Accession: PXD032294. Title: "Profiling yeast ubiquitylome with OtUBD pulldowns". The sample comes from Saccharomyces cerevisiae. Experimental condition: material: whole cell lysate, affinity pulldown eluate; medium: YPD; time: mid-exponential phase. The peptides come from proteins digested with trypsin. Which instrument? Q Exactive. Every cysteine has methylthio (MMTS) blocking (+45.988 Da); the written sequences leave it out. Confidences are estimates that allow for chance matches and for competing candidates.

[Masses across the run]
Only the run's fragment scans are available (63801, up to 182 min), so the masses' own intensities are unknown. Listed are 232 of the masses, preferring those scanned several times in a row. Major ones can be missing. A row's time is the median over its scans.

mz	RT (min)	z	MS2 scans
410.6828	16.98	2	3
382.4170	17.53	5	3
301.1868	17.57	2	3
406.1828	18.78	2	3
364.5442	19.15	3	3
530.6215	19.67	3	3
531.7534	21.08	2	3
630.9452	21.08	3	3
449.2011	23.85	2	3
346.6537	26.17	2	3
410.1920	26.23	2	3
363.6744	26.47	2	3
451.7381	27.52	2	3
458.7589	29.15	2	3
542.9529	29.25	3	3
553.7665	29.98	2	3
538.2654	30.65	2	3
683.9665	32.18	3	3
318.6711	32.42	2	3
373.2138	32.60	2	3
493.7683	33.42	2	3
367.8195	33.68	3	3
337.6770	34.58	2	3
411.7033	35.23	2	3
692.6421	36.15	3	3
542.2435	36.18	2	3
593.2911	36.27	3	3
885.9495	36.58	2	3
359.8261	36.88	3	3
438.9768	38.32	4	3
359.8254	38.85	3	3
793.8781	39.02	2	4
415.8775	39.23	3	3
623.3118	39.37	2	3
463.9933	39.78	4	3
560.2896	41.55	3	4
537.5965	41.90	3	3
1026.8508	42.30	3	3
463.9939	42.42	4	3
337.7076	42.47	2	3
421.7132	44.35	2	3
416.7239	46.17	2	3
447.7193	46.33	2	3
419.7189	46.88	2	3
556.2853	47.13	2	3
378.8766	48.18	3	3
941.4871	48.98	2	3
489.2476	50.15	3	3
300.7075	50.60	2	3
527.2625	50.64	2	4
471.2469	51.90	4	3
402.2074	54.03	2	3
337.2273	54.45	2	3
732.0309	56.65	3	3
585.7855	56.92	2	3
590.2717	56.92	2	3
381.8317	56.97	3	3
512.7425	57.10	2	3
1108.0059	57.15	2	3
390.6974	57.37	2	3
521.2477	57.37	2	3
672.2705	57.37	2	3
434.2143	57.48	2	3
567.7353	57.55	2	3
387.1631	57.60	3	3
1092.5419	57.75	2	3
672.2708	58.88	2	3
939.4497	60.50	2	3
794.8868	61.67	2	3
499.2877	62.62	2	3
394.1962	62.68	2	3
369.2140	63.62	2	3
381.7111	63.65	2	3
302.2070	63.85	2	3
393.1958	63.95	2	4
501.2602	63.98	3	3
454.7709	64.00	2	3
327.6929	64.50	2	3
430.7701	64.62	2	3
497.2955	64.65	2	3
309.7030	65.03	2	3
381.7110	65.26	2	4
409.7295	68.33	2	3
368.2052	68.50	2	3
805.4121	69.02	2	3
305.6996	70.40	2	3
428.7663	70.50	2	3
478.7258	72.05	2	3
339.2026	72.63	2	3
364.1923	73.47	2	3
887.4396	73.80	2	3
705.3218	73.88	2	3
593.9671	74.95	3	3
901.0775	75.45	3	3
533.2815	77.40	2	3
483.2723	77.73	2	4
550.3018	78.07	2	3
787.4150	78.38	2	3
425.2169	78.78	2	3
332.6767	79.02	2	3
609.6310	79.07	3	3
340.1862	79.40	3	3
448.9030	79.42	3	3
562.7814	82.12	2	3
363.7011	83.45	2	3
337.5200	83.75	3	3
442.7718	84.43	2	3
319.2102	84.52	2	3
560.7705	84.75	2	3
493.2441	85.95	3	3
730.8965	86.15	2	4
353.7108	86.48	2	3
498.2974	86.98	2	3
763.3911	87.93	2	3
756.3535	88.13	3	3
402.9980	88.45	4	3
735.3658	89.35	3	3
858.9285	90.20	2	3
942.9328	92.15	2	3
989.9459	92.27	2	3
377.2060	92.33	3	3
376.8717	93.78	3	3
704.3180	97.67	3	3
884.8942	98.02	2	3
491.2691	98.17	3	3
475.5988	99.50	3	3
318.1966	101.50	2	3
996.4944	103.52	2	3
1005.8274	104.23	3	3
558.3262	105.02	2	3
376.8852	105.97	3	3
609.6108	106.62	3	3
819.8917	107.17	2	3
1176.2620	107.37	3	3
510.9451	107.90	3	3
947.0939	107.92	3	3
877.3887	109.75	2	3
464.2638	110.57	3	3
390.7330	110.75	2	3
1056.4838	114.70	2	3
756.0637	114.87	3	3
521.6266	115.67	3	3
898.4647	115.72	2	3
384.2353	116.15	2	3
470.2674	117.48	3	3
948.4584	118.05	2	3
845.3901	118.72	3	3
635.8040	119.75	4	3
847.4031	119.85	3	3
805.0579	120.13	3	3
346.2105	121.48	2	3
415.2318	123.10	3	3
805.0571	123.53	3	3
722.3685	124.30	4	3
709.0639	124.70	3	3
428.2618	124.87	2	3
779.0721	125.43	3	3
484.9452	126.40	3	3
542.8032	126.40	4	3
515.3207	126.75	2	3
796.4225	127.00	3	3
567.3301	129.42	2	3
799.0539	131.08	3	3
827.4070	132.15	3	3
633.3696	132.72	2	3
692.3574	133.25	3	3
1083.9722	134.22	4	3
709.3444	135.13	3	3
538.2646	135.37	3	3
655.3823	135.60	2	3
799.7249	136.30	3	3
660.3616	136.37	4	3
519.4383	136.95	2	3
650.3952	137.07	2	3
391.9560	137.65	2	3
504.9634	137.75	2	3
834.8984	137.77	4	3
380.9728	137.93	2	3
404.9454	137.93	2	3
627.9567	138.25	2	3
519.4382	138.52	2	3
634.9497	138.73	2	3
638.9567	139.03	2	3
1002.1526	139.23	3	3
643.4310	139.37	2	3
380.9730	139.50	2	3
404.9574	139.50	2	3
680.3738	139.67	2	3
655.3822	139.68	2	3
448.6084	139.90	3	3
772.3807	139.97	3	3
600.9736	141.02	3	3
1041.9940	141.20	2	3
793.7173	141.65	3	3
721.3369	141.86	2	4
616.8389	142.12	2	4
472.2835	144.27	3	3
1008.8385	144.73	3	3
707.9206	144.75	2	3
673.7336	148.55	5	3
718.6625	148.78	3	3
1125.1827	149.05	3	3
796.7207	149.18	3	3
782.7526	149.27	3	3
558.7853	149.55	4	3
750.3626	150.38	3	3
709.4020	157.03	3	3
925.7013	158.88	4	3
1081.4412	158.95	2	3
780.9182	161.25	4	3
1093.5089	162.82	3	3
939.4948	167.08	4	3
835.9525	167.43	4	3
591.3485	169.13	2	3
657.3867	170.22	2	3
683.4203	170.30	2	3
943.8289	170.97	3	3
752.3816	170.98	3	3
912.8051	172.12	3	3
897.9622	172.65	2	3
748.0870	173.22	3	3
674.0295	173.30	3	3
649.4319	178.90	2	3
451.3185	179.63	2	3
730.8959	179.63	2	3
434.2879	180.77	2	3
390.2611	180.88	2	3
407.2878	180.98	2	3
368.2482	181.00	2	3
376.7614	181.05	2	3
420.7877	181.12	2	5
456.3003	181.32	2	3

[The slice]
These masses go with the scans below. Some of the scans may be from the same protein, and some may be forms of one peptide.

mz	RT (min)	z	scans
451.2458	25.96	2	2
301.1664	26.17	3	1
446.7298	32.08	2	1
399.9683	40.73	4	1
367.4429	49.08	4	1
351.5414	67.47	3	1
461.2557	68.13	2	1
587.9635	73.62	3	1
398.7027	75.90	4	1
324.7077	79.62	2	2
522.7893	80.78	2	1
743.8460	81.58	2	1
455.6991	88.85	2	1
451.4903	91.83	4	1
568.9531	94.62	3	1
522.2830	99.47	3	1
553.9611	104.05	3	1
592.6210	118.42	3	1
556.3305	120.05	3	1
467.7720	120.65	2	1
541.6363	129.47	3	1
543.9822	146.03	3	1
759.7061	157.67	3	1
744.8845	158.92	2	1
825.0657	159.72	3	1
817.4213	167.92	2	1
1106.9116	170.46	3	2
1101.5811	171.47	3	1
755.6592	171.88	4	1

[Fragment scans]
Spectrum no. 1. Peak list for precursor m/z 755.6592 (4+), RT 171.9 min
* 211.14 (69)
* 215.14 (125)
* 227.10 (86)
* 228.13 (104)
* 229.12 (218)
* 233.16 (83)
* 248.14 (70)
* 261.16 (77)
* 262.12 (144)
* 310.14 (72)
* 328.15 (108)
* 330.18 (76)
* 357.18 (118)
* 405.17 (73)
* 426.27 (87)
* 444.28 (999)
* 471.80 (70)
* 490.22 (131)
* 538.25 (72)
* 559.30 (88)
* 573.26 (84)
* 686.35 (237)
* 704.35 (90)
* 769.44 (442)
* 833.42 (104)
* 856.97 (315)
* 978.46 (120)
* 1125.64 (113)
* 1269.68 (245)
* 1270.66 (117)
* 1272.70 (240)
What each peak is: 444.28 (y4), 559.30 (y5), 769.44 (y7), 1125.64 (y10), 1272.70 (y11), 856.97 (y15^2), 229.12 (b2), 357.18 (b3), 704.35 (b6), 426.27 (y4-18), 686.35 (b6-18), 211.14 (internal PL), 215.14 (internal TI), 227.10 (internal PE), 228.13 (internal NL), 233.16 (internal FL-28), 261.16 (internal FL), 262.12 (internal FN), 328.15 (internal PET), 405.17 (internal EQF), 490.22 (internal FNLD)
Likeliest peptide: VEQFLSIFNLDPETIFDLKPLDPTVK as its M+1 isotope, probability 0.90
Source protein: NADPH--cytochrome P450 reductase (NCP1, P16603)

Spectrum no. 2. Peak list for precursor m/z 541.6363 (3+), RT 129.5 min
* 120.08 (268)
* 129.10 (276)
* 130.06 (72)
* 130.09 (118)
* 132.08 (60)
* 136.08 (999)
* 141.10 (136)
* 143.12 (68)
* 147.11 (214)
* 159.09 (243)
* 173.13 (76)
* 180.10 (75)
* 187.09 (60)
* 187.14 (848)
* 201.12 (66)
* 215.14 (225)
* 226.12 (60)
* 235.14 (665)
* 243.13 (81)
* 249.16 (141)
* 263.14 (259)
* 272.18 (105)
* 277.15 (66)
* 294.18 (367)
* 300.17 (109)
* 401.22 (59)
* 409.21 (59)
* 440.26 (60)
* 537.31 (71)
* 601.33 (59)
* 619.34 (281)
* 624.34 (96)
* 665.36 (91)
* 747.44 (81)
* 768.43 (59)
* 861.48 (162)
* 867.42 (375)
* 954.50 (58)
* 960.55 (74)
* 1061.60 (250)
What each peak is: 147.11 (y1), 294.18 (y2), 409.21 (y3), 619.34 (y5), 747.44 (y6), 861.48 (y7), 960.55 (y8), 1061.60 (y9), 624.34 (y10^2), 263.14 (b2), 665.36 (b11^2), 129.10 (y1-18), 130.09 (y1-17), 277.15 (y2-17), 601.33 (y5-18), 235.14 (a2), 173.13 (internal TV-28), 201.12 (internal TV), 401.22 (internal LWT), 120.08 (immonium F), 136.08 (immonium Y), 159.09 (immonium W)
Likeliest peptide: VYLWTVNKPIDFK, probability 0.99
Source protein: Phosphatidylglycerol phospholipase C (PGC1, Q08959)

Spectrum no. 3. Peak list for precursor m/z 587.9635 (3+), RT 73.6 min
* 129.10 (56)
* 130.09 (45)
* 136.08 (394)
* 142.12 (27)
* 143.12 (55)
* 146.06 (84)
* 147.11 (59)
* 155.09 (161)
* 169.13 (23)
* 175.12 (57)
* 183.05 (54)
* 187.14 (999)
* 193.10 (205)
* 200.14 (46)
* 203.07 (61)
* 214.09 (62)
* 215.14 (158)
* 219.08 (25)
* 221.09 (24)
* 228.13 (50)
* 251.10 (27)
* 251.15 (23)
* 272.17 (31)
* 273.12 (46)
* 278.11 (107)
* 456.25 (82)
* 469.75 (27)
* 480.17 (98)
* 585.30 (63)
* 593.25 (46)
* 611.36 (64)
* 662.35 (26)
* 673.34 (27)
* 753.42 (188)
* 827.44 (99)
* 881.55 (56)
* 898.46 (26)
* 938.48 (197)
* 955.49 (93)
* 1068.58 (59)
What each peak is: no assignments
Likeliest peptide: no reliable match

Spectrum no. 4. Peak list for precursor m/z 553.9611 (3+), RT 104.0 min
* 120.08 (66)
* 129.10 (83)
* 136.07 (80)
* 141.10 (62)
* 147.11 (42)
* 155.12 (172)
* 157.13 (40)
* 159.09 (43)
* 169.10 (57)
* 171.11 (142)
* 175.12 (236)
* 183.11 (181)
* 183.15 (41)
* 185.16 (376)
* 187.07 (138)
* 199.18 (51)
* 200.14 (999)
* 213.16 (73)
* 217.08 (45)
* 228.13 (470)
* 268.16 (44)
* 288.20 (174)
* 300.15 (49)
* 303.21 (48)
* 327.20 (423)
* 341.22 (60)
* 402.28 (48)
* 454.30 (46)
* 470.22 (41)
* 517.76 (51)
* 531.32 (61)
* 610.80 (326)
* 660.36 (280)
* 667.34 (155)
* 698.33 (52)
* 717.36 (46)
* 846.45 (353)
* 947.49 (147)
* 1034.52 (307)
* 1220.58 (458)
What each peak is: 175.12 (y1), 303.21 (y2), 402.28 (y3), 531.32 (y4), 660.36 (y5), 846.45 (y6), 947.49 (y7), 1034.52 (y8), 517.76 (y8^2), 1220.58 (y10), 610.80 (y10^2), 667.34 (y11^2), 228.13 (b2), 327.20 (b3), 200.14 (a2), 171.11 (internal IG), 185.16 (internal LV-28), 187.07 (internal GE), 213.16 (internal LV), 217.08 (internal ES), 300.15 (internal IGE), 159.09 (immonium W)
Likeliest peptide: NLVIGESTWEEVKR, probability 0.99
Source protein: Phosphatidylglycerol phospholipase C (PGC1, Q08959)

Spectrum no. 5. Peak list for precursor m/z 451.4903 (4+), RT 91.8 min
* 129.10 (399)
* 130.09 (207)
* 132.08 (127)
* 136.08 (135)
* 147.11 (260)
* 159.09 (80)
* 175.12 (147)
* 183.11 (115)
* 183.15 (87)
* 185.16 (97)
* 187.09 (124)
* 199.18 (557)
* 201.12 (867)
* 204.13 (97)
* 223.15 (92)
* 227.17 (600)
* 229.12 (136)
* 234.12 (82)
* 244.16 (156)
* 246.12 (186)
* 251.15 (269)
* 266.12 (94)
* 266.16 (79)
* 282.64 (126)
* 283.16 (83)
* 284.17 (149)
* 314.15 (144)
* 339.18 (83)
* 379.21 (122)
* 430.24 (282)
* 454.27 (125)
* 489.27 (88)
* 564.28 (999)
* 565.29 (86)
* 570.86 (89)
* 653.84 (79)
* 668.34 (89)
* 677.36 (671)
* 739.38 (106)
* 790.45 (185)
What each peak is: 147.11 (y1), 284.17 (y2), 454.27 (y4), 229.12 (b2), 129.10 (y1-18), 130.09 (y1-17), 266.16 (y2-18), 283.16 (y5-18^2), 653.84 (y11-18^2), 201.12 (a2), 379.21 (internal LHQ)
Likeliest peptide: DLLHQLKQEDEGLHK, probability 0.90
Source protein: Pre-tRNA-processing protein PTA1 (PTA1, Q01329)

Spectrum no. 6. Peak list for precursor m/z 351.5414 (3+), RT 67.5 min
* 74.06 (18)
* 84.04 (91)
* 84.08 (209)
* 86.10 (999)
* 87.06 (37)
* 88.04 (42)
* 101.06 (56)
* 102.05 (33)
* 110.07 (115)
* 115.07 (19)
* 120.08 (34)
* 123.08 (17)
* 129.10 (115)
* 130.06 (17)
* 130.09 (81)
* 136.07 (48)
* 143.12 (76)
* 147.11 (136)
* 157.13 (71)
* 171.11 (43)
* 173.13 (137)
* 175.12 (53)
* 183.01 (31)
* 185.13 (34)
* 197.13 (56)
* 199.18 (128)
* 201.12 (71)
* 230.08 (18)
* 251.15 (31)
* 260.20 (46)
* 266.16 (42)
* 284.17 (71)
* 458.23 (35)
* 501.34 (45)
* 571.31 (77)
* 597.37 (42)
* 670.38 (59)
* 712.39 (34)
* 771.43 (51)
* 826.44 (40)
What each peak is: 147.11 (y1), 74.06 (y1^2), 284.17 (y2), 597.37 (y5), 712.39 (y6), 826.44 (y7), 129.10 (y1-18), 130.09 (y1-17), 266.16 (y2-18), 199.18 (a2), 173.13 (internal SL-28), 201.12 (internal SL), 230.08 (internal ND), 251.15 (internal IH), 84.08 (immonium K-17), 86.10 (immonium L/I), 87.06 (immonium N), 88.04 (immonium D), 110.07 (immonium H)
Likeliest peptide: LINDSLIHK, probability 0.99
Source protein: Exportin-T (LOS1, P33418)

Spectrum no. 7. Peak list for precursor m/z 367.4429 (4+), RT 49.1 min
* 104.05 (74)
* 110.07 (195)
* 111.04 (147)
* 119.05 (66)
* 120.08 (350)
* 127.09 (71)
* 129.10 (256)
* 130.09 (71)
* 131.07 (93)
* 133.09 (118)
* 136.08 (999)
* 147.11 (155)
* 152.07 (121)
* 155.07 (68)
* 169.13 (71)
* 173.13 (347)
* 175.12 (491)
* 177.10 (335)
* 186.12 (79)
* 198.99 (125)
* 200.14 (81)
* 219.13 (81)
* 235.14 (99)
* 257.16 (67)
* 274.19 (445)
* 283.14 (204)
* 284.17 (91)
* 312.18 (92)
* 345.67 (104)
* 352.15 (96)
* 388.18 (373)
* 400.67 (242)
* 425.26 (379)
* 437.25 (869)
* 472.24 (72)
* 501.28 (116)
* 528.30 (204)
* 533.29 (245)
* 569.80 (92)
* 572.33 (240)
What each peak is: 175.12 (y1), 274.19 (y2), 437.25 (y3), 219.13 (y3^2), 501.28 (y8^2), 569.80 (y9^2), 257.16 (y2-17), 186.12 (a2), 110.07 (immonium H), 136.08 (immonium Y)
Likeliest peptide: NVDHDRPPVYVR, probability 0.90
Source protein: Glycosylphosphatidylinositol anchor biosynthesis protein 11 (GPI11, Q06636)

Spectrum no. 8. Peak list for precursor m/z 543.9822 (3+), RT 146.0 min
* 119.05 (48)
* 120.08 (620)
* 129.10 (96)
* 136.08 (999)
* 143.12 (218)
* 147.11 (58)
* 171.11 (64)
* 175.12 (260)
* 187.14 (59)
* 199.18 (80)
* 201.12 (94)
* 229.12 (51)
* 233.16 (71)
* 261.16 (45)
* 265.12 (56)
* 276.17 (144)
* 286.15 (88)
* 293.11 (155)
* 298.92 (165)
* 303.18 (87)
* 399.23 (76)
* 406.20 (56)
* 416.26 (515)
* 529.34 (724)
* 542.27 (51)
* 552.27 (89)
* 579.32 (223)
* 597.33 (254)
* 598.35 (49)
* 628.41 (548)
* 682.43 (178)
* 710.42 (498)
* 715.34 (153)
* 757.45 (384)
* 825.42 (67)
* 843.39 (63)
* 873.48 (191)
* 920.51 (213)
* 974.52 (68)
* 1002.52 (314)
What each peak is: 175.12 (y1), 303.18 (y2), 416.26 (y3), 529.34 (y4), 628.41 (y5), 757.45 (y6), 920.51 (y7), 286.15 (b2), 399.23 (b3), 597.33 (b5), 710.42 (b6), 873.48 (b7), 1002.52 (b8), 579.32 (b5-18), 682.43 (a6), 974.52 (a8), 201.12 (internal EV-28), 229.12 (internal EV), 265.12 (internal YE-28), 293.11 (internal YE), 406.20 (internal LYE), 136.08 (immonium Y)
Likeliest peptide: ERLPTLYEVLIQR, probability 0.99
Source protein: Bud site selection protein RAX1 (RAX1, Q08760)

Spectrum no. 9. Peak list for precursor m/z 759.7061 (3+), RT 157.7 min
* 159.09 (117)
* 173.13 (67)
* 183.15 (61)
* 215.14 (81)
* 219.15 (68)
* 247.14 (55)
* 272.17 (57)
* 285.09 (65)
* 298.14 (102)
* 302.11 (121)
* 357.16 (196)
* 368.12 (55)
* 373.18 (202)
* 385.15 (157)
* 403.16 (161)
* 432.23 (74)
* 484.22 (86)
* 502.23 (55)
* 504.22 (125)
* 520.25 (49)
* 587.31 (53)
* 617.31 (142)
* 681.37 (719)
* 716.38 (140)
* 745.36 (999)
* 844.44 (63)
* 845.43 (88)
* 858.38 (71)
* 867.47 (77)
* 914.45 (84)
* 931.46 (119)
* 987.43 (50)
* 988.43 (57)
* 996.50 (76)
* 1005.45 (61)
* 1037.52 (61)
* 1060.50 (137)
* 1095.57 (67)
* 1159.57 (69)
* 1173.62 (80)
What each peak is: 272.17 (y2), 520.25 (y4), 745.36 (y6), 373.18 (y6^2), 844.44 (y7), 931.46 (y8), 1060.50 (y9), 1159.57 (y10), 302.11 (b2), 403.16 (b3), 502.23 (b4), 858.38 (b7), 1005.45 (b8), 681.37 (y6-64), 914.45 (y8-17), 996.50 (y9-64), 1095.57 (y10-64), 385.15 (b3-18), 484.22 (b4-18), 987.43 (b8-18), 988.43 (b8-17), 357.16 (internal PMQ), 504.22 (internal PMQF), 617.31 (internal PMQFL), 716.38 (internal PMQFLV), 159.09 (immonium W)
Likeliest peptide: WDTVPMQFLVESVPQM(+15.99)TPR, probability 0.99
Source protein: NADPH--cytochrome P450 reductase (NCP1, P16603)

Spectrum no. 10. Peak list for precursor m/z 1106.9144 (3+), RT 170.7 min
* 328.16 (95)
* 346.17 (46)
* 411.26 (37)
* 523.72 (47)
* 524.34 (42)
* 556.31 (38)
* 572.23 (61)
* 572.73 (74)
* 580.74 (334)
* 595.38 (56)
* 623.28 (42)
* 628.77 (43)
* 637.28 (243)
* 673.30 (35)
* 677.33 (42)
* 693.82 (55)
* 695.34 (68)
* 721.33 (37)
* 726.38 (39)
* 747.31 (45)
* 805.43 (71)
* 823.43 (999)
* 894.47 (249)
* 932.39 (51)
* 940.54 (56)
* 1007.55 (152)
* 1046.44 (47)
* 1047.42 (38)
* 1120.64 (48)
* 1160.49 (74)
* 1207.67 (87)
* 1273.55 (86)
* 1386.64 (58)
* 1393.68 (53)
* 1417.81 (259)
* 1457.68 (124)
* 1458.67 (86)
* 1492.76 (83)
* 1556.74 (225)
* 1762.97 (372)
What each peak is: 726.38 (y6), 823.43 (y7), 894.47 (y8), 1007.55 (y9), 1120.64 (y10), 1207.67 (y11), 1417.81 (y13), 1762.97 (y16), 747.31 (b6), 932.39 (b8), 1046.44 (b9), 523.72 (b9^2), 580.74 (b10^2), 1273.55 (b11), 637.28 (b11^2), 1386.64 (b12), 693.82 (b12^2), 1457.68 (b13), 1556.74 (b14), 805.43 (y7-18), 572.23 (b10-17^2), 628.77 (b11-17^2), 1393.68 (b13-64), 1492.76 (b14-64), 328.16 (internal PTF-18), 346.17 (internal PTF), 411.26 (internal PLSL), 524.34 (internal PLSLL), 556.31 (internal PTFPL), 595.38 (internal PLSLLA), 677.33 (internal PPTSFF), 572.73 (b10-17^2 iso1)
Likeliest peptide: IM(+15.99)GHYENANNLLAVPTFPLSLLAPPTSFFK, probability 0.99
Source protein: Sec sixty-one protein homolog (SSH1, P38353)

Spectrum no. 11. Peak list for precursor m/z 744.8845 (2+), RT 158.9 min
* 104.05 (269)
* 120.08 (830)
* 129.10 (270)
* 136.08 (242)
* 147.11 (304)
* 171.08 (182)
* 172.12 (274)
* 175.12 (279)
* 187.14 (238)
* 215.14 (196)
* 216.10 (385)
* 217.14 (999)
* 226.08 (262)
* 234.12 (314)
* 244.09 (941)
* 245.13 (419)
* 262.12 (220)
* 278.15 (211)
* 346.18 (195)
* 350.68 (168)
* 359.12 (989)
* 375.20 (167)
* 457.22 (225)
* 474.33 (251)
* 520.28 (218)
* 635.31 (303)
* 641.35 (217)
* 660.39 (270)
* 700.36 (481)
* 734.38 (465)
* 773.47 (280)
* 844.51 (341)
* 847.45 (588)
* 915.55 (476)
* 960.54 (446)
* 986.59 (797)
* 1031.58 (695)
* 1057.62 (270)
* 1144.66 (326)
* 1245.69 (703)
What each peak is: 147.11 (y1), 278.15 (y2), 520.28 (y4), 635.31 (y5), 734.38 (y6), 847.45 (y7), 960.54 (y8), 1031.58 (y9), 1245.69 (y11), 244.09 (b2), 359.12 (b3), 129.10 (y1-18), 226.08 (b2-18), 216.10 (a2), 217.14 (internal IM-28), 245.13 (internal IM), 104.05 (immonium M)
Likeliest peptide: NEDVALIVDEIMK, probability 0.99
Source protein: Bud site selection protein RAX1 (RAX1, Q08760)

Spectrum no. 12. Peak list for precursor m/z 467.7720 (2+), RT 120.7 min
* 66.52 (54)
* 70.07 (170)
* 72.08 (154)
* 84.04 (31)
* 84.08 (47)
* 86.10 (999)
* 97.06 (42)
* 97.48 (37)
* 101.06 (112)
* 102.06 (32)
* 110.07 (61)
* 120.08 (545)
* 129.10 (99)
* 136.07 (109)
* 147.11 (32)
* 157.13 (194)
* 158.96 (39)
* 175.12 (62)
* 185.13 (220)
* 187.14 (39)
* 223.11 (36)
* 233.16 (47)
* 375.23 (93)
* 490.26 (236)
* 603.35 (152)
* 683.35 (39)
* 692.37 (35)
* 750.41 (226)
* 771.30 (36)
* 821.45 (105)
What each peak is: 175.12 (y1), 375.23 (y3), 490.26 (y4), 603.35 (y5), 750.41 (y6), 821.45 (y7), 185.13 (b2), 157.13 (a2), 86.10 (immonium L/I), 120.08 (immonium F)
Likeliest peptide: LAFLDSIR, probability 0.99
Source protein: Vacuolar membrane-associated protein IML1 (IML1, P47170)

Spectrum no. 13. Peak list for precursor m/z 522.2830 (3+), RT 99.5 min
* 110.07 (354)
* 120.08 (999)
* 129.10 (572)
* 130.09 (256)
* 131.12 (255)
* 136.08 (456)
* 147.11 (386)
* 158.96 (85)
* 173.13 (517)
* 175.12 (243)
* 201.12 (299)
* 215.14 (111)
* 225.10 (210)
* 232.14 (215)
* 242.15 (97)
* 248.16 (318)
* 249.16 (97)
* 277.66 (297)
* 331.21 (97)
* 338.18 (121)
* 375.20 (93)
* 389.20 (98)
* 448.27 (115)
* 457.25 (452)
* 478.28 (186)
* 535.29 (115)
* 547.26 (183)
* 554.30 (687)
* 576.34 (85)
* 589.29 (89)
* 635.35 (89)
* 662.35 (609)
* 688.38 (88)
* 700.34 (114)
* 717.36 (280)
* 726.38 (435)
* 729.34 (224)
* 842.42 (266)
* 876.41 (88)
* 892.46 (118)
What each peak is: 147.11 (y1), 248.16 (y2), 576.34 (y5), 662.35 (y11^2), 726.38 (y12^2), 242.15 (b2), 129.10 (y1-18), 130.09 (y1-17), 120.08 (immonium F)
Likeliest peptide: IQSDRELFQSLTK, probability 0.99
Source protein: Sec sixty-one protein homolog (SSH1, P38353)

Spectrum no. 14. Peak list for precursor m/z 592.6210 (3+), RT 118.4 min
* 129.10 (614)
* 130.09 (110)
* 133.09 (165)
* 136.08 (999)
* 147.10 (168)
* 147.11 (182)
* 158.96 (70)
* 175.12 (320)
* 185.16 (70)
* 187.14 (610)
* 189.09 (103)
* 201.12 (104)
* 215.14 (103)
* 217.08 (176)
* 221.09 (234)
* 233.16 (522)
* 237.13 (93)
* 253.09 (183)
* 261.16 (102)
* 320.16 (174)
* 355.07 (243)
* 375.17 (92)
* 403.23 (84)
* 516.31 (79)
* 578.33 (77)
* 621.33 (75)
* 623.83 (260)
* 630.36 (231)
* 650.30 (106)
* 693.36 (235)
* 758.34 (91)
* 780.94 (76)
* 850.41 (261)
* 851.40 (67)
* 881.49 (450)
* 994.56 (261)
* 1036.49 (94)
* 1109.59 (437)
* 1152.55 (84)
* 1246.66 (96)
What each peak is: 147.11 (y1), 578.33 (y5), 693.36 (y6), 1152.55 (y10), 758.34 (y13^2), 261.16 (b2), 129.10 (y1-18), 130.09 (y1-17), 233.16 (a2)
Likeliest peptide: FLSEFTDDKN(+0.98)GNFLK, probability 0.90
Source protein: Cell division control protein 25 (CDC25, P04821)

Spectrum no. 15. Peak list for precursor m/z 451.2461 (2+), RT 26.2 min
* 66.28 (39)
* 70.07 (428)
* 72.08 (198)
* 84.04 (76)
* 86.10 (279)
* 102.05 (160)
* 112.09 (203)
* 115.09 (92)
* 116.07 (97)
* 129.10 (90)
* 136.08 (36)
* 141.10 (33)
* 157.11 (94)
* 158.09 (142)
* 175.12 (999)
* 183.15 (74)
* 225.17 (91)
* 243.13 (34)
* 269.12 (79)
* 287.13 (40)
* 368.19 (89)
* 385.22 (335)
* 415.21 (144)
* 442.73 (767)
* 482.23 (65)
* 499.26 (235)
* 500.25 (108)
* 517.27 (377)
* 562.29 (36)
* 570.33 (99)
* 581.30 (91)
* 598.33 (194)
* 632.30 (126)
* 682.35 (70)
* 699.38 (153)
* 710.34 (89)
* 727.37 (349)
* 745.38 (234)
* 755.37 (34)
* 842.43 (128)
What each peak is: 175.12 (y1), 517.27 (y4), 632.30 (y5), 745.38 (y6), 385.22 (b3), 499.26 (b4), 598.33 (b5), 727.37 (b6), 157.11 (y1-18), 158.09 (y1-17), 287.13 (y2-17), 368.19 (b3-17), 482.23 (b4-17), 581.30 (b5-17), 710.34 (b6-17), 570.33 (a5), 699.38 (a6), 442.73 (prec-17^2), 72.08 (immonium V), 84.04 (immonium E-18), 86.10 (immonium L/I), 102.05 (immonium E), 112.09 (immonium R-17)
Likeliest peptide: RLDNVER, probability 0.99
Source protein: V-type proton ATPase subunit a, vacuolar isoform (VPH1, P32563)

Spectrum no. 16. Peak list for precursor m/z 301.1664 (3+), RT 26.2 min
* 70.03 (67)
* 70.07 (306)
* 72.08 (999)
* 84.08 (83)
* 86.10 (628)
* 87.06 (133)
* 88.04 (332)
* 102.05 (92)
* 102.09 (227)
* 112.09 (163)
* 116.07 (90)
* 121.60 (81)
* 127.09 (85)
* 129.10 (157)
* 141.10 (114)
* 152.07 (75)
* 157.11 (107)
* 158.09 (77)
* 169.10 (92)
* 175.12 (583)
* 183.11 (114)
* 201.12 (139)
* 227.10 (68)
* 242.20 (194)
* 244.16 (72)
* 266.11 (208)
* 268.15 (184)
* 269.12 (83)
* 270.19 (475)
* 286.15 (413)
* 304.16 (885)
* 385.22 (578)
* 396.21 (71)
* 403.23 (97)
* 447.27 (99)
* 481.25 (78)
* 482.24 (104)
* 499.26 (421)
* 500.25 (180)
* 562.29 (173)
The same neutral mass as scan 15, at another charge and at about the same time. The peaks in common include scan 15's b3, b4 and y1.
What each peak is: 175.12 (y1), 304.16 (y2), 403.23 (y3), 270.19 (b2), 385.22 (b3), 499.26 (b4), 157.11 (y1-18), 158.09 (y1-17), 286.15 (y2-18), 127.09 (b2-17^2), 481.25 (b4-18), 482.24 (b4-17), 242.20 (a2), 72.08 (immonium V), 86.10 (immonium L/I), 87.06 (immonium N), 88.04 (immonium D), 102.05 (immonium E), 112.09 (immonium R-17)
Likeliest peptide: RLDNVER, probability 0.99
Source protein: V-type proton ATPase subunit a, vacuolar isoform (VPH1, P32563)

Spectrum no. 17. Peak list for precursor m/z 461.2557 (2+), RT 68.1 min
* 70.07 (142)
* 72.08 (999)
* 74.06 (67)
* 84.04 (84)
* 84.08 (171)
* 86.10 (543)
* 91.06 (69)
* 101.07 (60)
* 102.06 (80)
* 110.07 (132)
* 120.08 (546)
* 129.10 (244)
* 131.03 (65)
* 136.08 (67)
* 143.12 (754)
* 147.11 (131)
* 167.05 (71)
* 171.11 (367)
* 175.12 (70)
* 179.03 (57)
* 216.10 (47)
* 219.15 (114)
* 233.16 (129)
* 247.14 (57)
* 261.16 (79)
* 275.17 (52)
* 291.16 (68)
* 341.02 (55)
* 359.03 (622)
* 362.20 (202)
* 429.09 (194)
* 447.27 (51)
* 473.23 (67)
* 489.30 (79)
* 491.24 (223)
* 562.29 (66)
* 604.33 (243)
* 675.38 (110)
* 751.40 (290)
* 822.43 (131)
What each peak is: 147.11 (y1), 275.17 (y2), 362.20 (y3), 491.24 (y4), 604.33 (y5), 751.40 (y6), 822.43 (y7), 171.11 (b2), 129.10 (y1-18), 473.23 (y4-18), 143.12 (a2), 216.10 (internal SQ), 233.16 (internal FL-28), 261.16 (internal FL), 72.08 (immonium V), 84.04 (immonium E-18), 84.08 (immonium K-17), 86.10 (immonium L/I), 101.07 (immonium Q), 102.06 (immonium E), 120.08 (immonium F)
Likeliest peptide: VAFLESQK, probability 0.99
Source protein: NADPH--cytochrome P450 reductase (NCP1, P16603)

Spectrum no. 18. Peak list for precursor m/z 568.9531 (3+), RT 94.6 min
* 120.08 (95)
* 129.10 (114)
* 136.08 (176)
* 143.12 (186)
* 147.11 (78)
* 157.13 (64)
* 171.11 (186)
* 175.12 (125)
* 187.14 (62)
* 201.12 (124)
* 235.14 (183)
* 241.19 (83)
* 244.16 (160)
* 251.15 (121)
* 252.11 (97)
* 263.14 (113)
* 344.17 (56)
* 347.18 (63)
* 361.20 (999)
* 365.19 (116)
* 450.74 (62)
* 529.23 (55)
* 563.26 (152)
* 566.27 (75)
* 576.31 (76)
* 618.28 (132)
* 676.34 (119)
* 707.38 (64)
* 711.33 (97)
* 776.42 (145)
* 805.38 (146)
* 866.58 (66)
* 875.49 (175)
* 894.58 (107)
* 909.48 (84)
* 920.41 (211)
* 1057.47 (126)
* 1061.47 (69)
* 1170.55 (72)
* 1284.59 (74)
What each peak is: 175.12 (y1), 361.20 (y2), 563.26 (y4), 676.34 (y5), 805.38 (y6), 920.41 (y7), 1057.47 (y8), 529.23 (y8^2), 1170.55 (y9), 1284.59 (y10), 711.33 (y11^2), 171.11 (b2), 450.74 (b8^2), 344.17 (y2-17), 143.12 (a2), 201.12 (internal IS), 251.15 (internal LH), 252.11 (internal HN), 365.19 (internal LHN)
Likeliest peptide: VALHNIHDEISDWR, probability 0.99
Source protein: Bud site selection protein RAX1 (RAX1, Q08760)

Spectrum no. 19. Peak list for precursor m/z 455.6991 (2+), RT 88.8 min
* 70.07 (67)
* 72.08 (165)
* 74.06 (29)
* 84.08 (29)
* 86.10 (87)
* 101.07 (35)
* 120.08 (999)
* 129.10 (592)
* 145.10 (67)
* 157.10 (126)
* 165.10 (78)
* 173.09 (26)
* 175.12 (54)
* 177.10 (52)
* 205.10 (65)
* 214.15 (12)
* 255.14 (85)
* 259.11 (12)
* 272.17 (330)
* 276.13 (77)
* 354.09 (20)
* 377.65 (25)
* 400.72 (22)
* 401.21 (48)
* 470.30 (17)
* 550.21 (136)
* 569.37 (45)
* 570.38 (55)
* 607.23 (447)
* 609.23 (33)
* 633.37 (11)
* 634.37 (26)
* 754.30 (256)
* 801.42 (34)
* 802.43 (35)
What each peak is: 175.12 (y1), 272.17 (y2), 401.21 (y3), 550.21 (y4), 607.23 (y5), 754.30 (y6), 377.65 (y6^2), 157.10 (b2), 255.14 (y2-17), 129.10 (a2), 177.10 (internal FG-28), 205.10 (internal FG), 354.09 (internal FGC), 70.07 (immonium P), 72.08 (immonium V), 120.08 (immonium F)
Likeliest peptide: GVFGCEPR, probability 0.99
Source protein: Sec sixty-one protein homolog (SSH1, P38353)

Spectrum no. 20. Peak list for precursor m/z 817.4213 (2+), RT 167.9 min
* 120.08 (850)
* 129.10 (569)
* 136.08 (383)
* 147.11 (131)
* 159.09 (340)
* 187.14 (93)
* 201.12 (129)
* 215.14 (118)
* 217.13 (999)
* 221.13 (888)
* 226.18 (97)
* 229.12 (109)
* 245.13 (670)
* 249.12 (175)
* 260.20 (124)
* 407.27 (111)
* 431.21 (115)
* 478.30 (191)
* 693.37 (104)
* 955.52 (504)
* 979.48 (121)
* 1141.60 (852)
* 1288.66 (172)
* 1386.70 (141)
What each peak is: 147.11 (y1), 260.20 (y2), 407.27 (y3), 478.30 (y4), 955.52 (y8), 1141.60 (y9), 1288.66 (y10), 693.37 (y11^2), 249.12 (b2), 129.10 (y1-18), 221.13 (a2), 217.13 (internal FP-28), 245.13 (internal FP), 431.21 (internal PFW), 120.08 (immonium F), 136.08 (immonium Y), 159.09 (immonium W)
Likeliest peptide: TFPFWSNYLAFLK, probability 0.99
Source protein: Exportin-T (LOS1, P33418)

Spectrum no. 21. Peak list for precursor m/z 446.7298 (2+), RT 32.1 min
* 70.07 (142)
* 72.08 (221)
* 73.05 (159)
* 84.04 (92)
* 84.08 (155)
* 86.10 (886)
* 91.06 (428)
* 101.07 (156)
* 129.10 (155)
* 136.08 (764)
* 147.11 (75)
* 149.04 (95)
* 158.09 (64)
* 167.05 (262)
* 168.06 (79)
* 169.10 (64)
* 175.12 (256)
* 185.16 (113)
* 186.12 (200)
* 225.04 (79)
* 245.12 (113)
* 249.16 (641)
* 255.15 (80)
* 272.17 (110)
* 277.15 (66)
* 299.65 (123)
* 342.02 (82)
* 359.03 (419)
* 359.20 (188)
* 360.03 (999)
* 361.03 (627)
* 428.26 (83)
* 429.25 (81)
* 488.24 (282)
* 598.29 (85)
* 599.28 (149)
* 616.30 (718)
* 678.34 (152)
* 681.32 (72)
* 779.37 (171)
What each peak is: 175.12 (y1), 272.17 (y2), 359.20 (y3), 488.24 (y4), 616.30 (y5), 779.37 (y6), 277.15 (b2), 158.09 (y1-17), 255.15 (y2-17), 598.29 (y5-18), 599.28 (y5-17), 299.65 (y5-18^2), 249.16 (a2), 70.07 (immonium P), 84.04 (immonium E-18), 86.10 (immonium L/I), 101.07 (immonium Q), 136.08 (immonium Y)
Likeliest peptide: LYQESPR, probability 0.99
Source protein: Pheromone-regulated membrane protein 5 (PRM5, P40476)

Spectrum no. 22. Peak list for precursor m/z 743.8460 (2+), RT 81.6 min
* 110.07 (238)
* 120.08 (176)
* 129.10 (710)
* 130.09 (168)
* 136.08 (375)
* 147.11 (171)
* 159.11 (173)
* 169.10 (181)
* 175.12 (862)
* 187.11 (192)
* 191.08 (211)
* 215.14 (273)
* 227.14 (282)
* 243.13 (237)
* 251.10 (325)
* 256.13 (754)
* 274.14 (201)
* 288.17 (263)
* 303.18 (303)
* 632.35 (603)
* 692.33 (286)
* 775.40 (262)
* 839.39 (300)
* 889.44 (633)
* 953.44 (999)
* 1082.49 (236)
What each peak is: 175.12 (y1), 303.18 (y2), 692.33 (y5), 839.39 (y6), 953.44 (y7), 187.11 (b2), 274.14 (b3), 775.40 (y6-64), 889.44 (y7-64), 169.10 (b2-18), 256.13 (b3-18), 159.11 (a2), 120.08 (immonium F)
Likeliest peptide: VSSMQNFEM(+15.99)IQR as its M+1 isotope, probability 0.98
Source protein: Bud site selection protein RAX1 (RAX1, Q08760)

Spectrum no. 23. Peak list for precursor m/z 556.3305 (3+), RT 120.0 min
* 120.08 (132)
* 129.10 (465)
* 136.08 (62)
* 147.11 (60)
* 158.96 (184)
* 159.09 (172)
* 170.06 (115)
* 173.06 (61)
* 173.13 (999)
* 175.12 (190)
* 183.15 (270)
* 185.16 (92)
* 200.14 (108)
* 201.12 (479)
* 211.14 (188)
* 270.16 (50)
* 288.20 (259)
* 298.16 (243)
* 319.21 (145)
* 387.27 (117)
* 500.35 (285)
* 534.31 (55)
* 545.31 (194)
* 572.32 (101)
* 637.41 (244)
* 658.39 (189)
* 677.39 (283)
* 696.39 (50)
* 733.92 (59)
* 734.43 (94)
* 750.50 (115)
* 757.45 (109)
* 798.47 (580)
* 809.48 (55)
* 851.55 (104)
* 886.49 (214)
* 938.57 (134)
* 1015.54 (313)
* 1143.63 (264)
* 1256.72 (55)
What each peak is: 175.12 (y1), 288.20 (y2), 545.31 (y4), 658.39 (y5), 757.45 (y6), 886.49 (y7), 1015.54 (y8), 1143.63 (y9), 572.32 (y9^2), 1256.72 (y10), 677.39 (y11^2), 733.92 (y12^2), 201.12 (b2), 173.13 (a2), 183.15 (internal IP-28), 211.14 (internal IP), 696.39 (internal PIKEEV)
Likeliest peptide: TVIPIKEEVLQEIR, probability 0.65; else TVIPLKEEVLQEIR, probability 0.35
Source protein: Protein ASG7 (ASG7, P46993)

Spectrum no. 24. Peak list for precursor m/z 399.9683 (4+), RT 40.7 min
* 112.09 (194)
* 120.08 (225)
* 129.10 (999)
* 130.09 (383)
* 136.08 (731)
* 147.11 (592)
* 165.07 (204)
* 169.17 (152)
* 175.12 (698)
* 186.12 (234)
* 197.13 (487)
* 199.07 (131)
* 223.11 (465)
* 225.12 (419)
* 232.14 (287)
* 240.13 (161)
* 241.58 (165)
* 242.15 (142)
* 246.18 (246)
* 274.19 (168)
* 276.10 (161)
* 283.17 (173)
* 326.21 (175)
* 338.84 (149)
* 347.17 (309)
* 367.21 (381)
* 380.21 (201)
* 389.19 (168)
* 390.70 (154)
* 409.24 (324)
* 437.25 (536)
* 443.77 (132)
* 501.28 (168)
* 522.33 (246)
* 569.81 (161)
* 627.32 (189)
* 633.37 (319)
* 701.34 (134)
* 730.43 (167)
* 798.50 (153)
What each peak is: 175.12 (y1), 274.19 (y2), 437.25 (y3), 633.37 (y5), 730.43 (y6), 443.77 (y7^2), 501.28 (y8^2), 569.81 (y9^2), 380.21 (y9^3), 627.32 (y10^2), 112.09 (immonium R-17), 136.08 (immonium Y)
Likeliest peptide: KNVDHDRPPVYVR as its M+2 isotope, probability 0.99
Source protein: Glycosylphosphatidylinositol anchor biosynthesis protein 11 (GPI11, Q06636)

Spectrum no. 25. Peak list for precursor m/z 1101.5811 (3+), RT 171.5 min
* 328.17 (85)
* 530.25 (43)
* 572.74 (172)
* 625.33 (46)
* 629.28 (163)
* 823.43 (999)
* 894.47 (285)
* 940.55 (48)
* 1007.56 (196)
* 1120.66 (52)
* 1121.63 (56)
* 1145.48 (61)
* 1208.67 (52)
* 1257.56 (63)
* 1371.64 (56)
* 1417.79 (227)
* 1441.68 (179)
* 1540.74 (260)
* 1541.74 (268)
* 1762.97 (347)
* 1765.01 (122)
Relative to scan 10, the neutral mass is about 16.00 Da lighter. The peaks in common include that scan's y7, y8, y9, y13 and y16. Moved by the same mass, divided by the ion's charge: scan 10's b10^2 to 572.74, b11 to 1257.56, b11^2 to 629.28, b13 to 1441.68, b14 to 1540.74.
What each peak is: 823.43 (y7), 894.47 (y8), 1007.56 (y9), 1417.79 (y13), 1762.97 (y16), 572.74 (b10^2), 1257.56 (b11), 629.28 (b11^2), 1441.68 (b13), 1540.74 (b14), 1541.74 (b14 iso1)
Likeliest peptide: IMGHYENANNLLAVPTFPLSLLAPPTSFFK, probability 0.90
Source protein: Sec sixty-one protein homolog (SSH1, P38353)

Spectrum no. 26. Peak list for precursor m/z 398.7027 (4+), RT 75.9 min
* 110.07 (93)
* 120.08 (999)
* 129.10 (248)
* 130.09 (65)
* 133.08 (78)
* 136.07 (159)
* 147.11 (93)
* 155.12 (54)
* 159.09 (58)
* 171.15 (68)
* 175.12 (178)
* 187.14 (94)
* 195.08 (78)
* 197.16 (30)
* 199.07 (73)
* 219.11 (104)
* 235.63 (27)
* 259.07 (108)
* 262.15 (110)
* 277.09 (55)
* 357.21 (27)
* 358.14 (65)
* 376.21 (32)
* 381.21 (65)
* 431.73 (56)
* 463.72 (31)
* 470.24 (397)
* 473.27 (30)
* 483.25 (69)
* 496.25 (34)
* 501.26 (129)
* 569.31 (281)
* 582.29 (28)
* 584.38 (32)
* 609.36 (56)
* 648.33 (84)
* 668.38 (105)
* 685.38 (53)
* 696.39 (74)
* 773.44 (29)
What each peak is: 175.12 (y1), 262.15 (y2), 470.24 (y4), 235.63 (y4^2), 569.31 (y5), 668.38 (y6), 357.21 (b3), 501.26 (b5), 648.33 (b6), 463.72 (y8-18^2), 483.25 (b5-18), 473.27 (a5), 259.07 (internal EM(+15.99)-18), 277.09 (internal EM(+15.99)), 110.07 (immonium H), 120.08 (immonium F)
Likeliest peptide: KLDGSFEM(+15.99)VVAHSR, probability 0.99
Source protein: NADPH--cytochrome P450 reductase (NCP1, P16603)

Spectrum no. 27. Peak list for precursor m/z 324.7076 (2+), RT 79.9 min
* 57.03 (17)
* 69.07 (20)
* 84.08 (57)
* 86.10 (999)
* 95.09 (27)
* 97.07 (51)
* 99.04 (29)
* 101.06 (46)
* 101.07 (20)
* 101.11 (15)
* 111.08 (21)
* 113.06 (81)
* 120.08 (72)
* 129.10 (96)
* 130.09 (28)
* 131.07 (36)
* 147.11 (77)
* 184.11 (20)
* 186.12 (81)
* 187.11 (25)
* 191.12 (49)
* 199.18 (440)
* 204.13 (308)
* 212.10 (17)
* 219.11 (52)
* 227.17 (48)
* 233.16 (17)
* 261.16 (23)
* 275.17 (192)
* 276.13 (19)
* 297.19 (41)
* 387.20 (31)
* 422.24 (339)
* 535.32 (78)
What each peak is: no assignments
Likeliest peptide: none found

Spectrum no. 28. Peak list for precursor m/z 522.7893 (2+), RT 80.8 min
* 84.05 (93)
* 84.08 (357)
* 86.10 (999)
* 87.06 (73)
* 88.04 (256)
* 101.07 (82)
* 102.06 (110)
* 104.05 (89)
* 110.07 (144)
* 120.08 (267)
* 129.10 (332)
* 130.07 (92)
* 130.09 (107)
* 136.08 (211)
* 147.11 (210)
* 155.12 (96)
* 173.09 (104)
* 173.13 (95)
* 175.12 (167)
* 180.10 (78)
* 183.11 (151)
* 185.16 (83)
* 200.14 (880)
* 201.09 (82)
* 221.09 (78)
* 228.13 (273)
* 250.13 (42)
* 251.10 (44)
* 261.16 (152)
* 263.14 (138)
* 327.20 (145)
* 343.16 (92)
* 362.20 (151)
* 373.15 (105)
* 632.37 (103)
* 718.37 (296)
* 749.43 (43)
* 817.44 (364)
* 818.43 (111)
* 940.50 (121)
What each peak is: 147.11 (y1), 261.16 (y2), 362.20 (y3), 718.37 (y6), 817.44 (y7), 228.13 (b2), 327.20 (b3), 129.10 (y1-18), 130.09 (y1-17), 87.06 (a1), 200.14 (a2), 343.16 (internal VNE), 84.05 (immonium E-18), 84.08 (immonium K-17), 86.10 (immonium L/I), 102.06 (immonium E)
Likeliest peptide: NLVNEITNK, probability 0.99
Source protein: Exportin-T (LOS1, P33418)

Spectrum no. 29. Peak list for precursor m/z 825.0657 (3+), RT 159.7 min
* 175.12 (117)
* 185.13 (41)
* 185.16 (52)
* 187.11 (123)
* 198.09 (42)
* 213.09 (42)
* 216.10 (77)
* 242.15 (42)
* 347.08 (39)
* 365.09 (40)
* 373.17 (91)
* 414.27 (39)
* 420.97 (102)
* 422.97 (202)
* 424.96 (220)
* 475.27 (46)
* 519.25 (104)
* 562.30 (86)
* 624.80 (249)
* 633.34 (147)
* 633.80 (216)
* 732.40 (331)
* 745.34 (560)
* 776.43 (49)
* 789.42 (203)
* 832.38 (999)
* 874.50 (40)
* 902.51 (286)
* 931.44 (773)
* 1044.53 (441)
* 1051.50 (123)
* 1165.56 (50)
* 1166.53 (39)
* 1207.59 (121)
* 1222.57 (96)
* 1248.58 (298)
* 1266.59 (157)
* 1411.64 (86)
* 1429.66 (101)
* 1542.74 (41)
What each peak is: 175.12 (y1), 519.25 (y4), 745.34 (y6), 373.17 (y6^2), 832.38 (y7), 931.44 (y8), 1044.53 (y9), 1207.59 (y10), 475.27 (b4), 562.30 (b5), 633.34 (b6), 732.40 (b7), 789.42 (b8), 902.51 (b9), 1051.50 (b10), 1266.59 (b12), 633.80 (b12^2), 1429.66 (b13), 1542.74 (b14), 1248.58 (b12-18), 624.80 (b12-18^2), 1411.64 (b13-18), 187.11 (internal VS), 198.09 (internal NT-18), 216.10 (internal NT), 347.08 (internal CNT-18), 365.09 (internal CNT)
Likeliest peptide: (-17.03)-QLLHSAVGLCNTYLVSPEQSER, probability 0.99
Source protein: Bud site selection protein RAX1 (RAX1, Q08760)

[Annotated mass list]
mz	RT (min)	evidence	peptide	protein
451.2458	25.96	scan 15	RLDNVER	VPH1
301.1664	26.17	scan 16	RLDNVER	VPH1
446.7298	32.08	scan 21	LYQESPR	PRM5
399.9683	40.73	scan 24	KNVDHDRPPVYVR as its M+2 isotope	GPI11
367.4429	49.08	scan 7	NVDHDRPPVYVR	GPI11
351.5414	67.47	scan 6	LINDSLIHK	LOS1
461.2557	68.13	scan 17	VAFLESQK	NCP1
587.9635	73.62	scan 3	unassigned	-
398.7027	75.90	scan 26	KLDGSFEM(+15.99)VVAHSR	NCP1
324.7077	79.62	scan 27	unassigned	-
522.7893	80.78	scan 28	NLVNEITNK	LOS1
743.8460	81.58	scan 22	VSSMQNFEM(+15.99)IQR as its M+1 isotope	RAX1
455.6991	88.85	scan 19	GVFGCEPR	SSH1
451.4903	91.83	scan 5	DLLHQLKQEDEGLHK	PTA1
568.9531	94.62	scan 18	VALHNIHDEISDWR	RAX1
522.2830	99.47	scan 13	IQSDRELFQSLTK	SSH1
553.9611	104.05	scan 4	NLVIGESTWEEVKR	PGC1
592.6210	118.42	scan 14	FLSEFTDDKN(+0.98)GNFLK	CDC25
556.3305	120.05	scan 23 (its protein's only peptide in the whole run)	TVIPIKEEVLQEIR (I or L uncertain)	ASG7 (rests on one peptide)
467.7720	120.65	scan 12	LAFLDSIR	IML1
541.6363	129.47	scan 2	VYLWTVNKPIDFK	PGC1
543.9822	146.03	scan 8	ERLPTLYEVLIQR	RAX1
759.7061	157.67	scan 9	WDTVPMQFLVESVPQM(+15.99)TPR	NCP1
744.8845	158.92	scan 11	NEDVALIVDEIMK	RAX1
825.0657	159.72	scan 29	(-17.03)-QLLHSAVGLCNTYLVSPEQSER	RAX1
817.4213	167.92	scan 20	TFPFWSNYLAFLK	LOS1
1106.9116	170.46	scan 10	IM(+15.99)GHYENANNLLAVPTFPLSLLAPPTSFFK	SSH1
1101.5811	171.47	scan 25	IMGHYENANNLLAVPTFPLSLLAPPTSFFK	SSH1
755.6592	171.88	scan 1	VEQFLSIFNLDPETIFDLKPLDPTVK as its M+1 isotope	NCP1

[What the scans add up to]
- Scans 1, 9, 17 and 26: 4 peptides of NADPH--cytochrome P450 reductase (NCP1, P16603). These scans cover residues 318-343, 421-439, 556-563 and 598-611 of its 691 residues.
- Scans 2 and 4: 2 peptides of Phosphatidylglycerol phospholipase C (PGC1, Q08959). These scans cover residues 60-73 and 217-229 of its 321 residues.
- Scans 6, 20 and 28: 3 peptides of Exportin-T (LOS1, P33418). These scans cover residues 388-400, 626-634 and 755-763 of its 1100 residues.
- Scans 7 and 24: 2 peptides of Glycosylphosphatidylinositol anchor biosynthesis protein 11 (GPI11, Q06636). These scans cover residues 32-44 of its 219 residues.
- Scans 8, 11, 18, 22 and 29: 5 peptides of Bud site selection protein RAX1 (RAX1, Q08760). These scans cover residues 8-32, 152-164, 179-200 and 251-264 of its 435 residues.
- Scans 10, 13, 19 and 25: 3 peptides of Sec sixty-one protein homolog (SSH1, P38353). These scans cover residues 70-77, 109-121 and 329-358 of its 490 residues.